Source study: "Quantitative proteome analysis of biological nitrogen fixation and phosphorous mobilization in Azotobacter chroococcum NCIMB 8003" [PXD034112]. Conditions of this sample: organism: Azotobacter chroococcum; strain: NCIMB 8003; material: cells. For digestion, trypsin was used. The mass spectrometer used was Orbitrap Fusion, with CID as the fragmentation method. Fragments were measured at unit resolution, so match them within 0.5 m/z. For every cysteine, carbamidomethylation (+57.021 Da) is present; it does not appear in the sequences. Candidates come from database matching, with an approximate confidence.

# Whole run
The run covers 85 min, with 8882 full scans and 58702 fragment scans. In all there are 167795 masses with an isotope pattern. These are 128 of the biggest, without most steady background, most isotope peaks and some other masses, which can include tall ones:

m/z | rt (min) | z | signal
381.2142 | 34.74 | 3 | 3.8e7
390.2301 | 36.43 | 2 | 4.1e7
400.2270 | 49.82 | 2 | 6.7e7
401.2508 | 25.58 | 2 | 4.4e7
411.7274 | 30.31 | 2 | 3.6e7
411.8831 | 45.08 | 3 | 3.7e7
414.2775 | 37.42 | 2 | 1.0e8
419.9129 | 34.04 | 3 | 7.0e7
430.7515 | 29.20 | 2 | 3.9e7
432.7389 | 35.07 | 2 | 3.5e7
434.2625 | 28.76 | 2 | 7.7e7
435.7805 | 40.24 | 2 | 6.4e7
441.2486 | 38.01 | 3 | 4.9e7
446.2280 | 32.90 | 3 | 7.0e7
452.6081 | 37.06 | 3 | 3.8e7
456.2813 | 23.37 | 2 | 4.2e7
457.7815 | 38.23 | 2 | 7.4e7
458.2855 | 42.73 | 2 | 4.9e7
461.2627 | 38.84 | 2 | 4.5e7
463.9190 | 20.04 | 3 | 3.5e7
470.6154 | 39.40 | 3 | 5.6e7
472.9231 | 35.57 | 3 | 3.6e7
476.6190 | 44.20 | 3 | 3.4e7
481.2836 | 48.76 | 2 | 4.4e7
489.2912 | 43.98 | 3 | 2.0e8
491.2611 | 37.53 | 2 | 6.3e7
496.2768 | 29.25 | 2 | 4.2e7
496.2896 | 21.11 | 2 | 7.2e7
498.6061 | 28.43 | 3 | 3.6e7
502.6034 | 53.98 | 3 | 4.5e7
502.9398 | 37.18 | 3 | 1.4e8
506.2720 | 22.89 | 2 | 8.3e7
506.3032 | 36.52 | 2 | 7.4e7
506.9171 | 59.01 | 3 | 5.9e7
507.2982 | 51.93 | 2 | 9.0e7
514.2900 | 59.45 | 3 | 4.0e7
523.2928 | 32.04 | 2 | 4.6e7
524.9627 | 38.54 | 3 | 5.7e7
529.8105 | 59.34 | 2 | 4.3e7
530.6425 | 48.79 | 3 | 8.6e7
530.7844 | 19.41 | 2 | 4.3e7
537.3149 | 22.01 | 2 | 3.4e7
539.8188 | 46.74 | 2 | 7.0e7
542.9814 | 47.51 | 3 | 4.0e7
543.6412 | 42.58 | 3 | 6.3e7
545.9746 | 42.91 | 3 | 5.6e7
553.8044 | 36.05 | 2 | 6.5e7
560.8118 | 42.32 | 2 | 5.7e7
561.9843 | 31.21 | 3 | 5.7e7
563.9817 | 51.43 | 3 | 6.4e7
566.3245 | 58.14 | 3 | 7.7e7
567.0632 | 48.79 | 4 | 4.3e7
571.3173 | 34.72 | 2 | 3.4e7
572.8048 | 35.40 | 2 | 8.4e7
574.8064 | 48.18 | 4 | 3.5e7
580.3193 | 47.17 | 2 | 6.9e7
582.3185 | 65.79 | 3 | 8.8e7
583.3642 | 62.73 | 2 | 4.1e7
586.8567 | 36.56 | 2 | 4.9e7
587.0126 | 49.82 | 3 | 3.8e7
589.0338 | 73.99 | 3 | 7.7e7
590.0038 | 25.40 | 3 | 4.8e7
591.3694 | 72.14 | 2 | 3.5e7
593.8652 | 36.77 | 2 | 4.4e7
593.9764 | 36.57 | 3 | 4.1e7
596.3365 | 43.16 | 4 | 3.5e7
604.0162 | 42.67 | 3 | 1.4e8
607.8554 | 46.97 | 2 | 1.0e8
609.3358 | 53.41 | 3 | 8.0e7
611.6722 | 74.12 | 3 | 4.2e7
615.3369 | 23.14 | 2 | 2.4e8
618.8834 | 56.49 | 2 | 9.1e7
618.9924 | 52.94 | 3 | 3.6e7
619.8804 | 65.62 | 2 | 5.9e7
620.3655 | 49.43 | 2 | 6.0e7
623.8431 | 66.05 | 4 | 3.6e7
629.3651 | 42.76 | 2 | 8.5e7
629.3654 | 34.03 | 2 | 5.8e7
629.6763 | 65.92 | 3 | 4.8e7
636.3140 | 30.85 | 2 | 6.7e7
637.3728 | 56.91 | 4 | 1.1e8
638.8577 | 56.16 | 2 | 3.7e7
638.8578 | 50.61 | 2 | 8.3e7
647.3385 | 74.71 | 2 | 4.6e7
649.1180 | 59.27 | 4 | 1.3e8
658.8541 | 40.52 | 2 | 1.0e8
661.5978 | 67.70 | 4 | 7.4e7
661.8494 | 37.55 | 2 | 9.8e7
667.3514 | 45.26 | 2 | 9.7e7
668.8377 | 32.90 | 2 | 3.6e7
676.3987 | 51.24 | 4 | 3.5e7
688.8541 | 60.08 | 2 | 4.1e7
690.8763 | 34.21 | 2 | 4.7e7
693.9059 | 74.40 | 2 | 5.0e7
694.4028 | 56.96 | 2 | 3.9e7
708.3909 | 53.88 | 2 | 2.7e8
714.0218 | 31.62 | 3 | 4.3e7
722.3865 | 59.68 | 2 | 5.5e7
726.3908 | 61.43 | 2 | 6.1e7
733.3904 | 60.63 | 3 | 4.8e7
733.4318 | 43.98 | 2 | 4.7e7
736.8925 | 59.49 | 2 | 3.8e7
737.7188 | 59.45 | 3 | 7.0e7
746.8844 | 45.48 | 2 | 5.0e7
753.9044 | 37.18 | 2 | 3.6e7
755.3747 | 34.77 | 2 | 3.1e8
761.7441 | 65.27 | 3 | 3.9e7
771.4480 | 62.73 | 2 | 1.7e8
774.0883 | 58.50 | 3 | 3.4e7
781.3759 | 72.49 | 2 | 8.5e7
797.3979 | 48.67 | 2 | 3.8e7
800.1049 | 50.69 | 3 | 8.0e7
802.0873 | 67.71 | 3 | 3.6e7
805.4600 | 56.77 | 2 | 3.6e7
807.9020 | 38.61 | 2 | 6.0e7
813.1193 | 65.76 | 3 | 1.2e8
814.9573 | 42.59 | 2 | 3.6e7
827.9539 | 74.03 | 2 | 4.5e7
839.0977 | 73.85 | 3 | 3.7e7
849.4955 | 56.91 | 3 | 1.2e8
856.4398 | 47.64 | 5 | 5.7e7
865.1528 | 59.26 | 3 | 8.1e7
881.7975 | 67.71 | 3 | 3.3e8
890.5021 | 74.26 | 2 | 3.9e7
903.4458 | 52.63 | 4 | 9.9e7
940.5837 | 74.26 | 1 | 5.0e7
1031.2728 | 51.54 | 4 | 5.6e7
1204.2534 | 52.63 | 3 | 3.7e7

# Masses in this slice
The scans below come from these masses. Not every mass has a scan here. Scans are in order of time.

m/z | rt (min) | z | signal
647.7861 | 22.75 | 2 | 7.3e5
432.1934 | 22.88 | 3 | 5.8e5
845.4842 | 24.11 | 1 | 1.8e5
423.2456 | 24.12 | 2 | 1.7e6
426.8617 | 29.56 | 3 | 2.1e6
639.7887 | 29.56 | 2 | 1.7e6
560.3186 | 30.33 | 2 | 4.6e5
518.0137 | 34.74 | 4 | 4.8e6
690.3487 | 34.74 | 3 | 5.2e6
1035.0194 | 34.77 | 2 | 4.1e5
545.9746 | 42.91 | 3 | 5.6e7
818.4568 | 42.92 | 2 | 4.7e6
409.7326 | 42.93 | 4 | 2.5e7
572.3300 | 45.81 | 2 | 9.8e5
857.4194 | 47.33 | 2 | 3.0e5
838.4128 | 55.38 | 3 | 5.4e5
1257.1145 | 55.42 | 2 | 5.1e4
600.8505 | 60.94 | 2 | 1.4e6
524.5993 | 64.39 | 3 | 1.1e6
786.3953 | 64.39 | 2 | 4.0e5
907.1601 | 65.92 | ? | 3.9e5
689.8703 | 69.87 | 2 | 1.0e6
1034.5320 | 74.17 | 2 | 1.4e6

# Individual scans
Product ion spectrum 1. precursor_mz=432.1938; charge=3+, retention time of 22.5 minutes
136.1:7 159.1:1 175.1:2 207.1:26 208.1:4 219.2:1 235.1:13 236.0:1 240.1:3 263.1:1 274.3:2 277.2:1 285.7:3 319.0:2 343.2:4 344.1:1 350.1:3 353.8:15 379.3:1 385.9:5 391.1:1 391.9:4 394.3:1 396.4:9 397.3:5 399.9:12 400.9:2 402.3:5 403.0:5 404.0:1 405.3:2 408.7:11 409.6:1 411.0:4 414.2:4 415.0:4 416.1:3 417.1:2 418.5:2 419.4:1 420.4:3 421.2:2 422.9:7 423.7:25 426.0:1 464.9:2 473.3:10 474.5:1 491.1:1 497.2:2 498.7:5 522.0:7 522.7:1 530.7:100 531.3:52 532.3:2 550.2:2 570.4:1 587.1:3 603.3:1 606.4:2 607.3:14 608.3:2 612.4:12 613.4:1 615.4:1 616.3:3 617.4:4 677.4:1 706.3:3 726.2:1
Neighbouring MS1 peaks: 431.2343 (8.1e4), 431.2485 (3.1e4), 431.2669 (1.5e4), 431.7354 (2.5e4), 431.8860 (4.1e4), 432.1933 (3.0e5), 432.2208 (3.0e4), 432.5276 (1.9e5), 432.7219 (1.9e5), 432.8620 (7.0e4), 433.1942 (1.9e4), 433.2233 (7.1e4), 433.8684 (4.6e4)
Assignments: 285.7 [y5^2], 343.2 [y6^2], 399.9 [y7^2], 473.3 [y8^2], 530.7 [y9^2], 612.4 [y10^2], 408.7 [y10^3], 235.1 [b2], 350.1 [b3], 207.1 [a2], 136.1 [immonium Y]
Peptide call: AYDM[Oxidation]IDNHGSR
Confidence in the match: very strong

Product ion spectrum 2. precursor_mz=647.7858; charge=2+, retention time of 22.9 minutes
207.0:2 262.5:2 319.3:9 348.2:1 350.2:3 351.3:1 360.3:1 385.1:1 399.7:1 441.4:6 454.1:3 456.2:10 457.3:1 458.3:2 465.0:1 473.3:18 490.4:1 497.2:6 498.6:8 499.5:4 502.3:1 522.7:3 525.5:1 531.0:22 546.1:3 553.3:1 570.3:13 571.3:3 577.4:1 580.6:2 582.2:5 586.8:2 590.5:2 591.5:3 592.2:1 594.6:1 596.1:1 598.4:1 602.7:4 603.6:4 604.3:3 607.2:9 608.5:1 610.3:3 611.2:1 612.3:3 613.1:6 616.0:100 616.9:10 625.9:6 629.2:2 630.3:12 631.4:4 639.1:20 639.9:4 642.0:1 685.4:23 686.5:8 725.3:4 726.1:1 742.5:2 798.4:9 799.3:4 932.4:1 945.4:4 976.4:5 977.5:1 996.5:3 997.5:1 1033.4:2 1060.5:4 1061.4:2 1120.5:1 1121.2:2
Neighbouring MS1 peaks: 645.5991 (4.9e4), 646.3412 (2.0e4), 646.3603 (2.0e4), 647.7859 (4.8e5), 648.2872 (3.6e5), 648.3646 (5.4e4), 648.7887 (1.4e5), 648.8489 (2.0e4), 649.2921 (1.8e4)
Same neutral mass as scan 1, in a different charge state and at about the same time. The peaks in common include scan 1's b3, y8^2, y9^2 and y10^2.
Assignments: 319.3 [y3], 456.2 [y4], 570.3 [y5], 685.4 [y6], 798.4 [y7], 945.4 [y8], 473.3 [y8^2], 1060.5 [y9], 531.0 [y9^2], 612.3 [y10^2], 350.2 [b3], 497.2 [b4], 610.3 [b5], 725.3 [b6], 976.4 [b8], 639.1 [p-H2O^2], 457.3 [y4 M+1], 571.3 [y5 M+1], 611.2 [b5 M+1], 686.5 [y6 M+1], 799.3 [y7 M+1], 977.5 [b8 M+1], 1061.4 [y9 M+1]
Peptide call: AYDM[Oxidation]IDNHGSR
Confidence in the match: very strong

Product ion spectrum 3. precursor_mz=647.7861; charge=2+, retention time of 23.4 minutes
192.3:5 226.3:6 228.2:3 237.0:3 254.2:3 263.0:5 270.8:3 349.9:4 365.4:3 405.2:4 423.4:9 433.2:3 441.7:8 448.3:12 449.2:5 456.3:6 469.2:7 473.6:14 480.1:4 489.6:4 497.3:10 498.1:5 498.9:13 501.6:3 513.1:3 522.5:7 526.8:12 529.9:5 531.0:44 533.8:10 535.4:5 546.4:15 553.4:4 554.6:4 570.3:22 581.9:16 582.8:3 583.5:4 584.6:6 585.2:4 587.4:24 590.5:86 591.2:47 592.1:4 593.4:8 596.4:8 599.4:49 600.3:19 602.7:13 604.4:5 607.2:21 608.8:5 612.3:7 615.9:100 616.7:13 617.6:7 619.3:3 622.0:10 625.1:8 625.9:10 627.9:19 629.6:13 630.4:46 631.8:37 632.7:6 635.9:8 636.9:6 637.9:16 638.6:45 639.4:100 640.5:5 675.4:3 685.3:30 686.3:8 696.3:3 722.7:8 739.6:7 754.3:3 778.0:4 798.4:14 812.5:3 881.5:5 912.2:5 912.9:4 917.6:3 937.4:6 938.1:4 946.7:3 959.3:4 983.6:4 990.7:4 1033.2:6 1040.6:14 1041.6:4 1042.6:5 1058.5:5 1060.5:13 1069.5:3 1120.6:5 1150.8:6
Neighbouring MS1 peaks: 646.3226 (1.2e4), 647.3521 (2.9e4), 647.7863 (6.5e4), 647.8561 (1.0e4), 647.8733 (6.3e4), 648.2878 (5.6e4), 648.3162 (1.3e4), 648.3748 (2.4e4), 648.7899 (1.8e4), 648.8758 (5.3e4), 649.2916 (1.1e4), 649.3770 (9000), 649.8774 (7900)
Same precursor as scan 2. Recurring here: that scan's b4, y4, y5, y6, y7, y8^2, y9 and y9^2.
Assignments: 456.3 [y4], 570.3 [y5], 685.3 [y6], 798.4 [y7], 473.6 [y8^2], 1060.5 [y9], 531.0 [y9^2], 497.3 [b4], 1120.6 [b10], 959.3 [b8-NH3], 469.2 [a4], 638.6 [p-H2O^2], 686.3 [y6 M+1]
Peptide call: AYDM[Oxidation]IDNHGSR
Confidence in the match: very strong

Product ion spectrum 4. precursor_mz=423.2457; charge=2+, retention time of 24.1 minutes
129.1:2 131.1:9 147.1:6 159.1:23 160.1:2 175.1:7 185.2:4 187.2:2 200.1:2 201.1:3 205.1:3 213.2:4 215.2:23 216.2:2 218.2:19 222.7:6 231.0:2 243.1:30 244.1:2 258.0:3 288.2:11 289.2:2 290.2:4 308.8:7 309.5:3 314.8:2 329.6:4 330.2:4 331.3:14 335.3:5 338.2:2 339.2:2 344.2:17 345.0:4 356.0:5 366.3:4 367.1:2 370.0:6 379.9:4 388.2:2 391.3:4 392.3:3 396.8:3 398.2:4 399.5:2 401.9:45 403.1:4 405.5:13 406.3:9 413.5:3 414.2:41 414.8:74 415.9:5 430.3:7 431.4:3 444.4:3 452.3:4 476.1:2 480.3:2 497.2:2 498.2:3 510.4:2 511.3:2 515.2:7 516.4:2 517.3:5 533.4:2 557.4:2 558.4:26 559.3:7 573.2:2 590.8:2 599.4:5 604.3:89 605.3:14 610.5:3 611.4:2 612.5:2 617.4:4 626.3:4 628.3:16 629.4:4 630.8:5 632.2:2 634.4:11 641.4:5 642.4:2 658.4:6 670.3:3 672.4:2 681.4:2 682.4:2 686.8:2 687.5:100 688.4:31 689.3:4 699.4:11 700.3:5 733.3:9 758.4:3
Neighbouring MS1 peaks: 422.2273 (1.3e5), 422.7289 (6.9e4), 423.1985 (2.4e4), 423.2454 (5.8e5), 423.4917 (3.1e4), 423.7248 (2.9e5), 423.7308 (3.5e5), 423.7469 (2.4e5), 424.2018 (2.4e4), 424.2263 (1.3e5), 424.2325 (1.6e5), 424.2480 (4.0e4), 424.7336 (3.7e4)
Assignments: 147.1 [y1], 218.2 [y2], 331.3 [y3], 430.3 [y4], 558.4 [y5], 687.5 [y6], 344.2 [y6^2], 758.4 [y7], 159.1 [b2], 288.2 [b3], 515.2 [b5], 628.3 [b6], 699.4 [b7], 398.2 [b4-H2O], 681.4 [b7-H2O], 131.1 [a2], 414.2 [p-H2O^2], 431.4 [y4 M+1], 516.4 [b5 M+1], 559.3 [y5 M+1], 629.4 [b6 M+1], 688.4 [y6 M+1], 700.3 [b7 M+1]
Peptide call: SAEQVIAK
Confidence in the match: very strong

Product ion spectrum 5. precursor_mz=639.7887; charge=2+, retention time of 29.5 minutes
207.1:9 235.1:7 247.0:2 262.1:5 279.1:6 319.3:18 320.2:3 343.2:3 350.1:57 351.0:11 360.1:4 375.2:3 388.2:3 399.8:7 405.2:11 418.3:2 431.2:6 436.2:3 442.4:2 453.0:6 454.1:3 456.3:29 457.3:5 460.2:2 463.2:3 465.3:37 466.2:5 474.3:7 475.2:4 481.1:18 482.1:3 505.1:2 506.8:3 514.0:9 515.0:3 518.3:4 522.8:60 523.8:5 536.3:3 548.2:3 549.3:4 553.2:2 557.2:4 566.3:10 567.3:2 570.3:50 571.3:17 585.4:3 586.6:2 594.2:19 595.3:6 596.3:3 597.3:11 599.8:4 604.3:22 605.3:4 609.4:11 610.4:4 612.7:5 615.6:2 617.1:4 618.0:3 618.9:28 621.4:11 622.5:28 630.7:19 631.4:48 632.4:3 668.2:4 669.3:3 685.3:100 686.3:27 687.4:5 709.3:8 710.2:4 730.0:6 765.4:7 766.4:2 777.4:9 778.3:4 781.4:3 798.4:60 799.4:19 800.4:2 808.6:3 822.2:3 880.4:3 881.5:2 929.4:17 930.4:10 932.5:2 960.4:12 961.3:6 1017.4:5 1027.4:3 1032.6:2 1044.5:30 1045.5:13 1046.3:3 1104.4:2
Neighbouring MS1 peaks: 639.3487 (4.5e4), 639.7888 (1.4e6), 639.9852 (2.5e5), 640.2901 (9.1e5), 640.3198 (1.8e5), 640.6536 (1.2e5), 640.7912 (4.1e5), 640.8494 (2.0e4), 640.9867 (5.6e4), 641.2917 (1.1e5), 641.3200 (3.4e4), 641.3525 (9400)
Relative to scan 2, this peptide measures about 15.99 Da lighter. The peaks in common include scan 2's b3, y3, y4, y5, y6 and y7. Shifted by that mass: that scan's b4 to 481.1, b5 to 594.2, b6 to 709.3, b8 to 960.4, y8 to 929.4.
Assignments: 262.1 [y2], 319.3 [y3], 456.3 [y4], 570.3 [y5], 685.3 [y6], 798.4 [y7], 929.4 [y8], 465.3 [y8^2], 1044.5 [y9], 522.8 [y9^2], 604.3 [y10^2], 235.1 [b2], 350.1 [b3], 481.1 [b4], 594.2 [b5], 709.3 [b6], 960.4 [b8], 1017.4 [b9], 1104.4 [b10], 553.2 [y5-NH3], 668.2 [y6-NH3], 781.4 [y7-NH3], 1027.4 [y9-NH3], 514.0 [y9-H2O^2], 463.2 [b4-H2O], 207.1 [a2], 566.3 [a5], 630.7 [p-H2O^2], 351.0 [b3 M+1], 457.3 [y4 M+1], 482.1 [b4 M+1], 571.3 [y5 M+1], 595.3 [b5 M+1], 686.3 [y6 M+1], 710.2 [b6 M+1], 799.4 [y7 M+1], 930.4 [y8 M+1], 961.3 [b8 M+1], 1045.5 [y9 M+1]
Peptide call: AYDMIDNHGSR
Confidence in the match: very strong

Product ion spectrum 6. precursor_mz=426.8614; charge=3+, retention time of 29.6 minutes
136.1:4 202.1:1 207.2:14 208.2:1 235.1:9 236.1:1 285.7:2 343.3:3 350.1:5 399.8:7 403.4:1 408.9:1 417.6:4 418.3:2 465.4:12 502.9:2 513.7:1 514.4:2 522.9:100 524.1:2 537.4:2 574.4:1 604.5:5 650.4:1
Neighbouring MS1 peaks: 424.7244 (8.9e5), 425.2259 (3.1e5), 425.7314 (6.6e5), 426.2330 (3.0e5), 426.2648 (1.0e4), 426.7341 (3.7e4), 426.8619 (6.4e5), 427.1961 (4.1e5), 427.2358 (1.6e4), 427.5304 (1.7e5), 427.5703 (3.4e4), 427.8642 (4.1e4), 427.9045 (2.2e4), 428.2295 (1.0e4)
Same neutral mass as scan 5, at another charge and at about the same time. Recurring here: scan 5's b2, b3, y8^2, y9^2 and y10^2.
Assignments: 343.3 [y6^2], 399.8 [y7^2], 465.4 [y8^2], 522.9 [y9^2], 604.5 [y10^2], 235.1 [b2], 350.1 [b3], 207.2 [a2], 136.1 [immonium Y]
Peptide call: AYDMIDNHGSR
Confidence in the match: very strong

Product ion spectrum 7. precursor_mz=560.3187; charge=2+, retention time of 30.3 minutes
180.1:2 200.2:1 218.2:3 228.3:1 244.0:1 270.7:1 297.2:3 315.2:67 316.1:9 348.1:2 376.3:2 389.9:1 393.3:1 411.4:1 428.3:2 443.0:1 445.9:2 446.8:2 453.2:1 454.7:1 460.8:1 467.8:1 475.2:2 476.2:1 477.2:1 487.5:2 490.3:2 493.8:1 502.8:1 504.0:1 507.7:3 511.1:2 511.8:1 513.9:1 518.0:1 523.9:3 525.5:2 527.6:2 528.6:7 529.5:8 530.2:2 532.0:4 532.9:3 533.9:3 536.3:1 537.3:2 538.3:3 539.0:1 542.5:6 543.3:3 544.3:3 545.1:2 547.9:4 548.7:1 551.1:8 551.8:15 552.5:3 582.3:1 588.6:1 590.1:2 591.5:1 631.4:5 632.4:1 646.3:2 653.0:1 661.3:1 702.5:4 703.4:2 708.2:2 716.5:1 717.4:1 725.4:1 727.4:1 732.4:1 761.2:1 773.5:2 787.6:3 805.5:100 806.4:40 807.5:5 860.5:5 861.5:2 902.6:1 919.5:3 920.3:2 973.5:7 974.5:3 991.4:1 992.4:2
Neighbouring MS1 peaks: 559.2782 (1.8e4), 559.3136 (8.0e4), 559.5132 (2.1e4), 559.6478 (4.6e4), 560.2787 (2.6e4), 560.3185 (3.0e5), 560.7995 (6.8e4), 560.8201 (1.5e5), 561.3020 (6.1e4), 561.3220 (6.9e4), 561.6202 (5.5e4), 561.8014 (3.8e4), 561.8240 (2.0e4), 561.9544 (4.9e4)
Assignments: 218.2 [y2], 315.2 [y3], 529.5 [y5], 919.5 [y8], 805.5 [b7], 973.5 [b9], 297.2 [y3-H2O], 787.6 [b7-H2O], 551.1 [p-H2O^2], 806.4 [b7 M+1], 974.5 [b9 M+1]
Peptide call: VTSFRVDPAK
Confidence in the match: weak

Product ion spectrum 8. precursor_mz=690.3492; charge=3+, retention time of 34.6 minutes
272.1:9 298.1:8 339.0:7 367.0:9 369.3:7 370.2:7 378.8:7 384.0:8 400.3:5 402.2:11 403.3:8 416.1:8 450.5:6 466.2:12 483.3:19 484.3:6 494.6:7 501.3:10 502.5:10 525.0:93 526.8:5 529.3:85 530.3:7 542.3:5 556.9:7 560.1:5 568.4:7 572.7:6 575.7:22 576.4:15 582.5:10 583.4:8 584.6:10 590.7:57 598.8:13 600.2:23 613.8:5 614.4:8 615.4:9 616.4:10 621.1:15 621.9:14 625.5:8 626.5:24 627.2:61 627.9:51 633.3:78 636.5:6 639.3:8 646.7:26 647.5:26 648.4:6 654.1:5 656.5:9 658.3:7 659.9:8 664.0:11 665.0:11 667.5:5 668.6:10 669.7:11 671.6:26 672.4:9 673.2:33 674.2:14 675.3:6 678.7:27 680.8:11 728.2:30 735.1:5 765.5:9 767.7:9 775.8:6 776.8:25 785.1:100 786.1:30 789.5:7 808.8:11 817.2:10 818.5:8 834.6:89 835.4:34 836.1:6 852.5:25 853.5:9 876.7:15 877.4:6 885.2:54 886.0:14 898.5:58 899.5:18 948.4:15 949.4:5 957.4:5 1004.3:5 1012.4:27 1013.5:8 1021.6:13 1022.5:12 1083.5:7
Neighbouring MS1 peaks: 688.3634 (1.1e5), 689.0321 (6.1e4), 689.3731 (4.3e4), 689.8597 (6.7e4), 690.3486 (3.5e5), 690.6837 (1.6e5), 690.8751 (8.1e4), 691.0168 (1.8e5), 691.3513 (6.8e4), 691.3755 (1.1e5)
Assignments: 600.2 [y5], 525.0 [y8^2], 582.5 [y9^2], 646.7 [y10^2], 728.2 [y11^2], 785.1 [y12^2], 885.2 [y14^2], 590.7 [y14^3], 633.3 [y15^3], 671.6 [y16^3], 501.3 [b5], 615.4 [b6], 1021.6 [b9], 483.3 [b5-H2O], 402.2 [y3 or b4], 834.6 [y13^2 or b14^2]
Peptide call: GDQTVNYKDYERPTVQR
Confidence in the match: very strong

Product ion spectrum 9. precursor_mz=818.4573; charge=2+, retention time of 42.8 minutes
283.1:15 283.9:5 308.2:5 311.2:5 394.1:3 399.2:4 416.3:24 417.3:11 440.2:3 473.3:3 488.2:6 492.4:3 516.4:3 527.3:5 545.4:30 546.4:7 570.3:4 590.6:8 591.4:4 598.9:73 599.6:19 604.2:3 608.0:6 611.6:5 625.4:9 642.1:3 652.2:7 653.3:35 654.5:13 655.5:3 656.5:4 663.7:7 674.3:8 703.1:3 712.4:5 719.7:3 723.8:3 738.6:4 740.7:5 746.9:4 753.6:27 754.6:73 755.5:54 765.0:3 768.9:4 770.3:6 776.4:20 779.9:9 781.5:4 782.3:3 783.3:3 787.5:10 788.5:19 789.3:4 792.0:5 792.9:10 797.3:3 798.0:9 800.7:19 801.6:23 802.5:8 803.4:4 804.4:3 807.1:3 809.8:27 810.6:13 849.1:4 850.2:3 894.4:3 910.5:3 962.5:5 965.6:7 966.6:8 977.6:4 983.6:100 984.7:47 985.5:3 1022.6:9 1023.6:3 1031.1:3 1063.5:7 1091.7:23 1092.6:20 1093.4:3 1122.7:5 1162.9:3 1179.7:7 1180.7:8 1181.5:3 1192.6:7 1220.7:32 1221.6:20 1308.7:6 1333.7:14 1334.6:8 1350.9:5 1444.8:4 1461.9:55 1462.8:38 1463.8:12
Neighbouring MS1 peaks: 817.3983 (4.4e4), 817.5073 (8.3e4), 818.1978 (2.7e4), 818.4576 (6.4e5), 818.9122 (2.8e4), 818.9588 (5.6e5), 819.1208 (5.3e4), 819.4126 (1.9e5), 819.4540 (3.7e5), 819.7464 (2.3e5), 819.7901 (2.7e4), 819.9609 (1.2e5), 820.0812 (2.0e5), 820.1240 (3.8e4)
Assignments: 416.3 [y3], 545.4 [y4], 787.5 [y6], 983.6 [y8], 598.9 [y10^2], 311.2 [b2], 440.2 [b3], 653.3 [b5], 962.5 [b8], 1091.7 [b9], 1220.7 [b10], 1333.7 [b11], 1461.9 [b12], 656.5 [y5-H2O], 965.6 [y8-H2O], 966.6 [y8-NH3], 1122.7 [y9-NH3], 1179.7 [y10-NH3], 1444.8 [b12-NH3], 283.1 [a2], 625.4 [a5], 1192.6 [a10], 809.8 [p-H2O^2], 546.4 [y4 M+1], 654.5 [b5 M+1], 984.7 [y8 M+1], 1092.6 [b9 M+1], 1221.6 [b10 M+1], 1334.6 [b11 M+1], 1462.8 [b12 M+1]
Peptide call: YFEGRPVIEELKR
Confidence in the match: very strong

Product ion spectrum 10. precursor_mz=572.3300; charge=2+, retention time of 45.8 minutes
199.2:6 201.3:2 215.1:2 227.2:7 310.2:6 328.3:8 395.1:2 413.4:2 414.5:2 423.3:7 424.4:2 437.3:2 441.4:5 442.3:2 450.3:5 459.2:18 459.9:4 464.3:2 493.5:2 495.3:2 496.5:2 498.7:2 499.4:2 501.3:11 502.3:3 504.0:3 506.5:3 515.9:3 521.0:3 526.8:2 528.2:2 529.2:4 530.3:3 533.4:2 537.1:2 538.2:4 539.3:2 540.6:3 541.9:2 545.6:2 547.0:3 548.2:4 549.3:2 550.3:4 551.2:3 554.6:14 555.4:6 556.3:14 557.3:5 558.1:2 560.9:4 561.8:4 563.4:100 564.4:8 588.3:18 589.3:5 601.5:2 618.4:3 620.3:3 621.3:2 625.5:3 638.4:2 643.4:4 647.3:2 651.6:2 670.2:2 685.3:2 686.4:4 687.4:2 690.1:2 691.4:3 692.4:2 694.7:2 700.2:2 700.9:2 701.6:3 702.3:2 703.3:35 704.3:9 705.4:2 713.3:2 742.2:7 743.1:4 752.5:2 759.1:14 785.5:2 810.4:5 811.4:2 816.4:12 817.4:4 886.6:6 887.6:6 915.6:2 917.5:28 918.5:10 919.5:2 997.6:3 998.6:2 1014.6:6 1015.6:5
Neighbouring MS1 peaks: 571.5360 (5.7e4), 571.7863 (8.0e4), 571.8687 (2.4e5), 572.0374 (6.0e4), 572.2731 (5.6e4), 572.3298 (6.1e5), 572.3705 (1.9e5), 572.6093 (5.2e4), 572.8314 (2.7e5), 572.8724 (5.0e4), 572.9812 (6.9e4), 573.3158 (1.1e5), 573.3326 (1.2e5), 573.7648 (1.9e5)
Assignments: 501.3 [y4], 588.3 [y5], 703.3 [y6], 816.4 [y7], 917.5 [y8], 459.2 [y8^2], 227.2 [b2], 328.3 [b3], 441.4 [b4], 556.3 [b5], 643.4 [b6], 685.3 [y6-H2O], 310.2 [b3-H2O], 423.3 [b4-H2O], 538.2 [b5-H2O], 199.2 [a2], 413.4 [a4], 563.4 [p-H2O^2], 424.4 [b4-H2O M+1], 442.3 [b4 M+1], 502.3 [y4 M+1], 557.3 [b5 M+1], 589.3 [y5 M+1], 704.3 [y6 M+1], 817.4 [y7 M+1], 918.5 [y8 M+1]
Peptide call: LLTLDSPTQR
Confidence in the match: very strong

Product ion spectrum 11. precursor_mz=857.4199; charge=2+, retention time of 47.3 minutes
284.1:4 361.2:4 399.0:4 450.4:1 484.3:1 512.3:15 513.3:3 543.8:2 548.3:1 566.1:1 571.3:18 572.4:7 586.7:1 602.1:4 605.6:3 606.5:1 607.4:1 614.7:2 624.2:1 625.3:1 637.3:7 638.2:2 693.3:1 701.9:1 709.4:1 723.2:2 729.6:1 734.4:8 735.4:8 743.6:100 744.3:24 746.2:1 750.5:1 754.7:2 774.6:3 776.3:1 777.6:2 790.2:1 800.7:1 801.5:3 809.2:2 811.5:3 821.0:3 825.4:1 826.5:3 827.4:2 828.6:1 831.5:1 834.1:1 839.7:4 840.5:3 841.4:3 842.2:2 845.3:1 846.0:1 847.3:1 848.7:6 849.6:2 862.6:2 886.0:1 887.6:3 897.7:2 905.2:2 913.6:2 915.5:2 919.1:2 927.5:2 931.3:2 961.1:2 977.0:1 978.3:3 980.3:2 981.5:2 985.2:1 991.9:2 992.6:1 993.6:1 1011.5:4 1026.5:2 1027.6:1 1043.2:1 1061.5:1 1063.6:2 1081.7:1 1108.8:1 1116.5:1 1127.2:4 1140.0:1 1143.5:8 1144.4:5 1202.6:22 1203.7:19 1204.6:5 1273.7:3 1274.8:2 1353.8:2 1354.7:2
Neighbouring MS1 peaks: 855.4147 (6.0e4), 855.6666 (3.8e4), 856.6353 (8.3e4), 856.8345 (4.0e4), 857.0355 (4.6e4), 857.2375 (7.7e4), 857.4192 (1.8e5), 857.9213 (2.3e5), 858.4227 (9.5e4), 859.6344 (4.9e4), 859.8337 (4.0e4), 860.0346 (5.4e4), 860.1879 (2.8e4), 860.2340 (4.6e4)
Assignments: 361.2 [y3], 571.3 [y5], 734.4 [y6], 1202.6 [y10], 1273.7 [y11], 637.3 [y11^2], 743.6 [y13^2], 512.3 [b5], 980.3 [b9], 1143.5 [b10], 1353.8 [b12], 513.3 [b5 M+1], 572.4 [y5 M+1], 1144.4 [b10 M+1], 1203.7 [y10 M+1], 1274.8 [y11 M+1], 1354.7 [b12 M+1]
Peptide call: IDPDAPNEQYPIGER
Confidence in the match: very strong

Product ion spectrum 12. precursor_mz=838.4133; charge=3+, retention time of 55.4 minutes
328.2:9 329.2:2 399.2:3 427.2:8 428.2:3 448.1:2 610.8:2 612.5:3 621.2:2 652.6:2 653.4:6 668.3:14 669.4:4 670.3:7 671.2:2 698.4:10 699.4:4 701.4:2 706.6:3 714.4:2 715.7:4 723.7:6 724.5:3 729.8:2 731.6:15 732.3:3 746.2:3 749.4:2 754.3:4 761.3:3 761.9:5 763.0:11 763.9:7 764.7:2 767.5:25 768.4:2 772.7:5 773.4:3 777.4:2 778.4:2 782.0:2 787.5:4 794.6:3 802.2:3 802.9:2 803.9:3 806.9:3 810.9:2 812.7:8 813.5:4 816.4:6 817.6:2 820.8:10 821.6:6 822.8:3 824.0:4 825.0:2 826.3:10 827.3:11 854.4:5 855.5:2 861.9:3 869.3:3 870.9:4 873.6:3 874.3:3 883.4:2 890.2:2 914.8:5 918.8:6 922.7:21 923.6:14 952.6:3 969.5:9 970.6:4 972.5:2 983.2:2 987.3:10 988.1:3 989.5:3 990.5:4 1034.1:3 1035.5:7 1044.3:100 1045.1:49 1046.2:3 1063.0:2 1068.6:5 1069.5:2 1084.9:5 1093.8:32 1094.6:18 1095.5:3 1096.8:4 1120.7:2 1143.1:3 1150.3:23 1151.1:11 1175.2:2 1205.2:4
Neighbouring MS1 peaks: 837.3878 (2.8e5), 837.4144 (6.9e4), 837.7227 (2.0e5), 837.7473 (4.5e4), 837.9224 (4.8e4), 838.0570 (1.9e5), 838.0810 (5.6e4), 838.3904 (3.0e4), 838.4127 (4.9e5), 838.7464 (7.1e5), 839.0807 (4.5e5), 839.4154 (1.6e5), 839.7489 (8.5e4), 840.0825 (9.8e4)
Assignments: 668.3 [y6], 767.5 [y7], 854.4 [y8], 969.5 [y9], 1068.6 [y10], 698.4 [y13^2], 763.0 [y14^2], 812.7 [y15^2], 922.7 [y17^2], 987.3 [y18^2], 1044.3 [y19^2], 1093.8 [y20^2], 1150.3 [y21^2], 328.2 [b3], 427.2 [b4], 670.3 [b6], 989.5 [b9], 816.4 [b7-NH3], 428.2 [b4 M+1], 669.4 [y6 M+1], 671.2 [b6 M+1], 768.4 [y7 M+1], 817.6 [b7-NH3 M+1], 855.5 [y8 M+1], 970.6 [y9 M+1], 1069.5 [y10 M+1]
Peptide call: DVLVNEYGVEGNRVDSVGYGESR
Confidence in the match: very strong

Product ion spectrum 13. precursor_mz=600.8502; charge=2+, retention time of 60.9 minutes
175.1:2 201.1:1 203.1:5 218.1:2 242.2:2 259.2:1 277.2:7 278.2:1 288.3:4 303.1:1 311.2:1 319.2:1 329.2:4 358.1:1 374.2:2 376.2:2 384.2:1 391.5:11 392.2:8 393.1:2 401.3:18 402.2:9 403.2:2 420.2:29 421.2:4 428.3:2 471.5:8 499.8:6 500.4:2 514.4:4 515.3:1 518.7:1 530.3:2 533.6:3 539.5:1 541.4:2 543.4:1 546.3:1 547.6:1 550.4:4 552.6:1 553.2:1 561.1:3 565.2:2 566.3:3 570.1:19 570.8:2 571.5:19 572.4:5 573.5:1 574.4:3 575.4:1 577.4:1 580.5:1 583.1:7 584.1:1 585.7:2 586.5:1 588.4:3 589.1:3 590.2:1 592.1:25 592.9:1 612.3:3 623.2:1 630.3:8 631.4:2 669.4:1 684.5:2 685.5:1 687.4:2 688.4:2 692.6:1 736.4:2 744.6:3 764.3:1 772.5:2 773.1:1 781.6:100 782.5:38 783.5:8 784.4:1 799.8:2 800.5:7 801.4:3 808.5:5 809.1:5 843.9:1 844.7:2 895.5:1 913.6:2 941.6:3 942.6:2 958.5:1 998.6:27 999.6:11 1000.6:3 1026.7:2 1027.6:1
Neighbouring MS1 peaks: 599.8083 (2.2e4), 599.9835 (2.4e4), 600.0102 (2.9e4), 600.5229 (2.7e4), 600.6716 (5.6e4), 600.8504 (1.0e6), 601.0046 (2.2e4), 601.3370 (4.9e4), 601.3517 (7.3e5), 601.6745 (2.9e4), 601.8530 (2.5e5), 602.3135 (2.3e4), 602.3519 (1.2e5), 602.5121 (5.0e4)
Assignments: 288.3 [y2], 401.3 [y3], 514.4 [y4], 571.5 [y5], 684.5 [y6], 781.6 [y7], 391.5 [y7^2], 941.6 [y8], 471.5 [y8^2], 998.6 [y9], 550.4 [y10^2], 203.1 [b2], 420.2 [b4], 630.3 [b6], 800.5 [b8], 612.3 [b6-H2O], 392.2 [a4], 592.1 [p-H2O^2], 421.2 [b4 M+1], 515.3 [y4 M+1], 572.4 [y5 M+1], 631.4 [b6 M+1], 685.5 [y6 M+1], 782.5 [y7 M+1], 801.4 [b8 M+1], 942.6 [y8 M+1], 999.6 [y9 M+1]
Peptide call: TTGCPIGLLIR
Confidence in the match: very strong

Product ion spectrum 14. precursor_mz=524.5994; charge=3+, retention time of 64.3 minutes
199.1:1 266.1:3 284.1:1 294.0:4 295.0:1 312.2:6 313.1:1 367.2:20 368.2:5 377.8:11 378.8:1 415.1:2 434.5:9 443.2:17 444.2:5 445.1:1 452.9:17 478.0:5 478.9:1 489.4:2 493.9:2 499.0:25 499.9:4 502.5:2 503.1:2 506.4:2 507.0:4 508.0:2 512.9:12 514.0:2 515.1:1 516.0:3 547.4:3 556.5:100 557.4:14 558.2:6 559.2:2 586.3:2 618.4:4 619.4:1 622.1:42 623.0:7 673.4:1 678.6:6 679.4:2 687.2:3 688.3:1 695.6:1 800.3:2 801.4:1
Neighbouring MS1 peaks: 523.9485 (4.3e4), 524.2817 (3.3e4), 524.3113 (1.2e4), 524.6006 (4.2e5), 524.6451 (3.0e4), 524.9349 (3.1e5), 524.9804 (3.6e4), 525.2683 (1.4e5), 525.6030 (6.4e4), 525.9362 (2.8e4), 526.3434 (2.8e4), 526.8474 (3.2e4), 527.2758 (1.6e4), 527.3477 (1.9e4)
Assignments: 377.8 [y6^2], 434.5 [y7^2], 499.0 [y8^2], 556.5 [y9^2], 622.1 [y10^2], 678.6 [y11^2], 452.9 [y11^3], 547.4 [y9-H2O^2], 312.2 [b3-H2O], 443.2 [b4-H2O], 687.2 [b6-H2O], 444.2 [b4-H2O M+1], 688.3 [b6-H2O M+1]
Peptide call: ESLMDEIDIHELK
Confidence in the match: very strong

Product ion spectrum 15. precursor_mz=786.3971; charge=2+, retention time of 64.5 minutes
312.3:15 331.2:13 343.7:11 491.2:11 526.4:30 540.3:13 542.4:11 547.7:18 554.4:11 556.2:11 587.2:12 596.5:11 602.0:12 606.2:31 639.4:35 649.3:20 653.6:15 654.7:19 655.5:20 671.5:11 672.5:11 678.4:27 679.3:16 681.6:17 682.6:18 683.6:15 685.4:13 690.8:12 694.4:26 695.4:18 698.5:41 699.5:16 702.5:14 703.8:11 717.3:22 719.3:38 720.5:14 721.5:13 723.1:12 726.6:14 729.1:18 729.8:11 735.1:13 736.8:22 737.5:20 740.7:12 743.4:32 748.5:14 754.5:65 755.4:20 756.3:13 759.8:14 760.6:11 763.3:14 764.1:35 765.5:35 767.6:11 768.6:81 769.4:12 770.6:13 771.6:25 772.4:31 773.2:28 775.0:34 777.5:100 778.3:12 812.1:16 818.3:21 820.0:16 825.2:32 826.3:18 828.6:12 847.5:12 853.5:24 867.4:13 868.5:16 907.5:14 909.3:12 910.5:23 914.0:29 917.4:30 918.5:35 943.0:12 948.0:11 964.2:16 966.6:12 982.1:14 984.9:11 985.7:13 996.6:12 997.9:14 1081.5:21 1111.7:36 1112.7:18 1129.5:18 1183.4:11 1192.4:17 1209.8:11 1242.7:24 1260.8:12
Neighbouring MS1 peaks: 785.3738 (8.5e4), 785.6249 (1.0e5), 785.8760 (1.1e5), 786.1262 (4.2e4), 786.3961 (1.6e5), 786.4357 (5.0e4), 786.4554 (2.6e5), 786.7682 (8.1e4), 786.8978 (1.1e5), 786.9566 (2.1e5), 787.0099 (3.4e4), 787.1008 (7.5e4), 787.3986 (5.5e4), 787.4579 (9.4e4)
Assignments: 526.4 [y4], 639.4 [y5], 754.5 [y6], 996.6 [y8], 1111.7 [y9], 1242.7 [y10], 737.5 [y6-NH3], 777.5 [p-H2O^2], 755.4 [y6 M+1], 1112.7 [y9 M+1]
Peptide call: ESLMDEIDIHELK
Confidence in the match: very strong

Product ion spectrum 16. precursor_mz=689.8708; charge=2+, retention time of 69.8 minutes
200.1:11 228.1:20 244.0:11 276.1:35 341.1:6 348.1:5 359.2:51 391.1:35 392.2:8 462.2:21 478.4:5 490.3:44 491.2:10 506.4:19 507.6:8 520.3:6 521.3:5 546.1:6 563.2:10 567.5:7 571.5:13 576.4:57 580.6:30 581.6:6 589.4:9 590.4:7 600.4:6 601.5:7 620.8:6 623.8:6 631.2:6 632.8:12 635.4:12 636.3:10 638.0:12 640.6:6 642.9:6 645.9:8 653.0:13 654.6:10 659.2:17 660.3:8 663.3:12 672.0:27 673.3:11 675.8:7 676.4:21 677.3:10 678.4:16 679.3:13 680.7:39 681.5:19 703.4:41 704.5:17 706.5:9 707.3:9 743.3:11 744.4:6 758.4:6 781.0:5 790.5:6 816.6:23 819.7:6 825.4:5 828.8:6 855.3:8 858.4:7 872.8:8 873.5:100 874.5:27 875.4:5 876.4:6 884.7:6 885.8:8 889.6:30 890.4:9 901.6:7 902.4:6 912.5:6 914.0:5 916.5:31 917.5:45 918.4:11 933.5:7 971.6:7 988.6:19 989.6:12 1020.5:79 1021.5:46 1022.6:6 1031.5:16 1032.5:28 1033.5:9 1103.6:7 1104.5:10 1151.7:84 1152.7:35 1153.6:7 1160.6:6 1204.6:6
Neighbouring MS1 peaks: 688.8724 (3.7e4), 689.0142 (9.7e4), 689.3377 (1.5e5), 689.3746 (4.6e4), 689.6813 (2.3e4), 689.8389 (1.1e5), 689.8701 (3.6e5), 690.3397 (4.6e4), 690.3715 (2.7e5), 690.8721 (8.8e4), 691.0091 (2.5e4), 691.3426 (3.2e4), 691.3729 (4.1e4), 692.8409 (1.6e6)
Assignments: 276.1 [y2], 391.1 [y3], 490.3 [y4], 589.4 [y5], 703.4 [y6], 816.6 [y7], 873.5 [y8], 1020.5 [y9], 1151.7 [y10], 576.4 [y10^2], 632.8 [y11^2], 228.1 [b2], 359.2 [b3], 506.4 [b4], 563.2 [b5], 676.4 [b6], 790.5 [b7], 889.6 [b8], 988.6 [b9], 1103.6 [b10], 1204.6 [b11], 341.1 [b3-H2O], 200.1 [a2], 680.7 [p-H2O^2], 392.2 [y3 M+1], 491.2 [y4 M+1], 677.3 [b6 M+1], 704.5 [y6 M+1], 874.5 [y8 M+1], 890.4 [b8 M+1], 989.6 [b9 M+1], 1021.5 [y9 M+1], 1152.7 [y10 M+1]
Peptide call: NIMFGLNVVDTR
Confidence in the match: very strong

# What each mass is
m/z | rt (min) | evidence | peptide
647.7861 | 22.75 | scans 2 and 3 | AYDM[Oxidation]IDNHGSR
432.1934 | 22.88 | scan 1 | AYDM[Oxidation]IDNHGSR
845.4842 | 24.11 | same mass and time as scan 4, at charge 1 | SAEQVIAK
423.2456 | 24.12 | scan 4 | SAEQVIAK
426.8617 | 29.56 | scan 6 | AYDMIDNHGSR
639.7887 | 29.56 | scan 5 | AYDMIDNHGSR
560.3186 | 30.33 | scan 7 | VTSFRVDPAK (uncertain)
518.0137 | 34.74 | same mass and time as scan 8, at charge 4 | GDQTVNYKDYERPTVQR
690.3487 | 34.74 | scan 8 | GDQTVNYKDYERPTVQR
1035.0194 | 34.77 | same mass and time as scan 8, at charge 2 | GDQTVNYKDYERPTVQR
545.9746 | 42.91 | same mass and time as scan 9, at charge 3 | YFEGRPVIEELKR
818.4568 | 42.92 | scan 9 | YFEGRPVIEELKR
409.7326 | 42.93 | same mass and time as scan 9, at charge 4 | YFEGRPVIEELKR
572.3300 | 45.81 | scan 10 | LLTLDSPTQR
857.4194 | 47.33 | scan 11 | IDPDAPNEQYPIGER
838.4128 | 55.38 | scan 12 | DVLVNEYGVEGNRVDSVGYGESR
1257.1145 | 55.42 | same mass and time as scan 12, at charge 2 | DVLVNEYGVEGNRVDSVGYGESR
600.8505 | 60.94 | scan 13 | TTGCPIGLLIR
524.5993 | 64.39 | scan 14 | ESLMDEIDIHELK
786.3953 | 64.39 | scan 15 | ESLMDEIDIHELK
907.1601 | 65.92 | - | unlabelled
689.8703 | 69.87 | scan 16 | NIMFGLNVVDTR
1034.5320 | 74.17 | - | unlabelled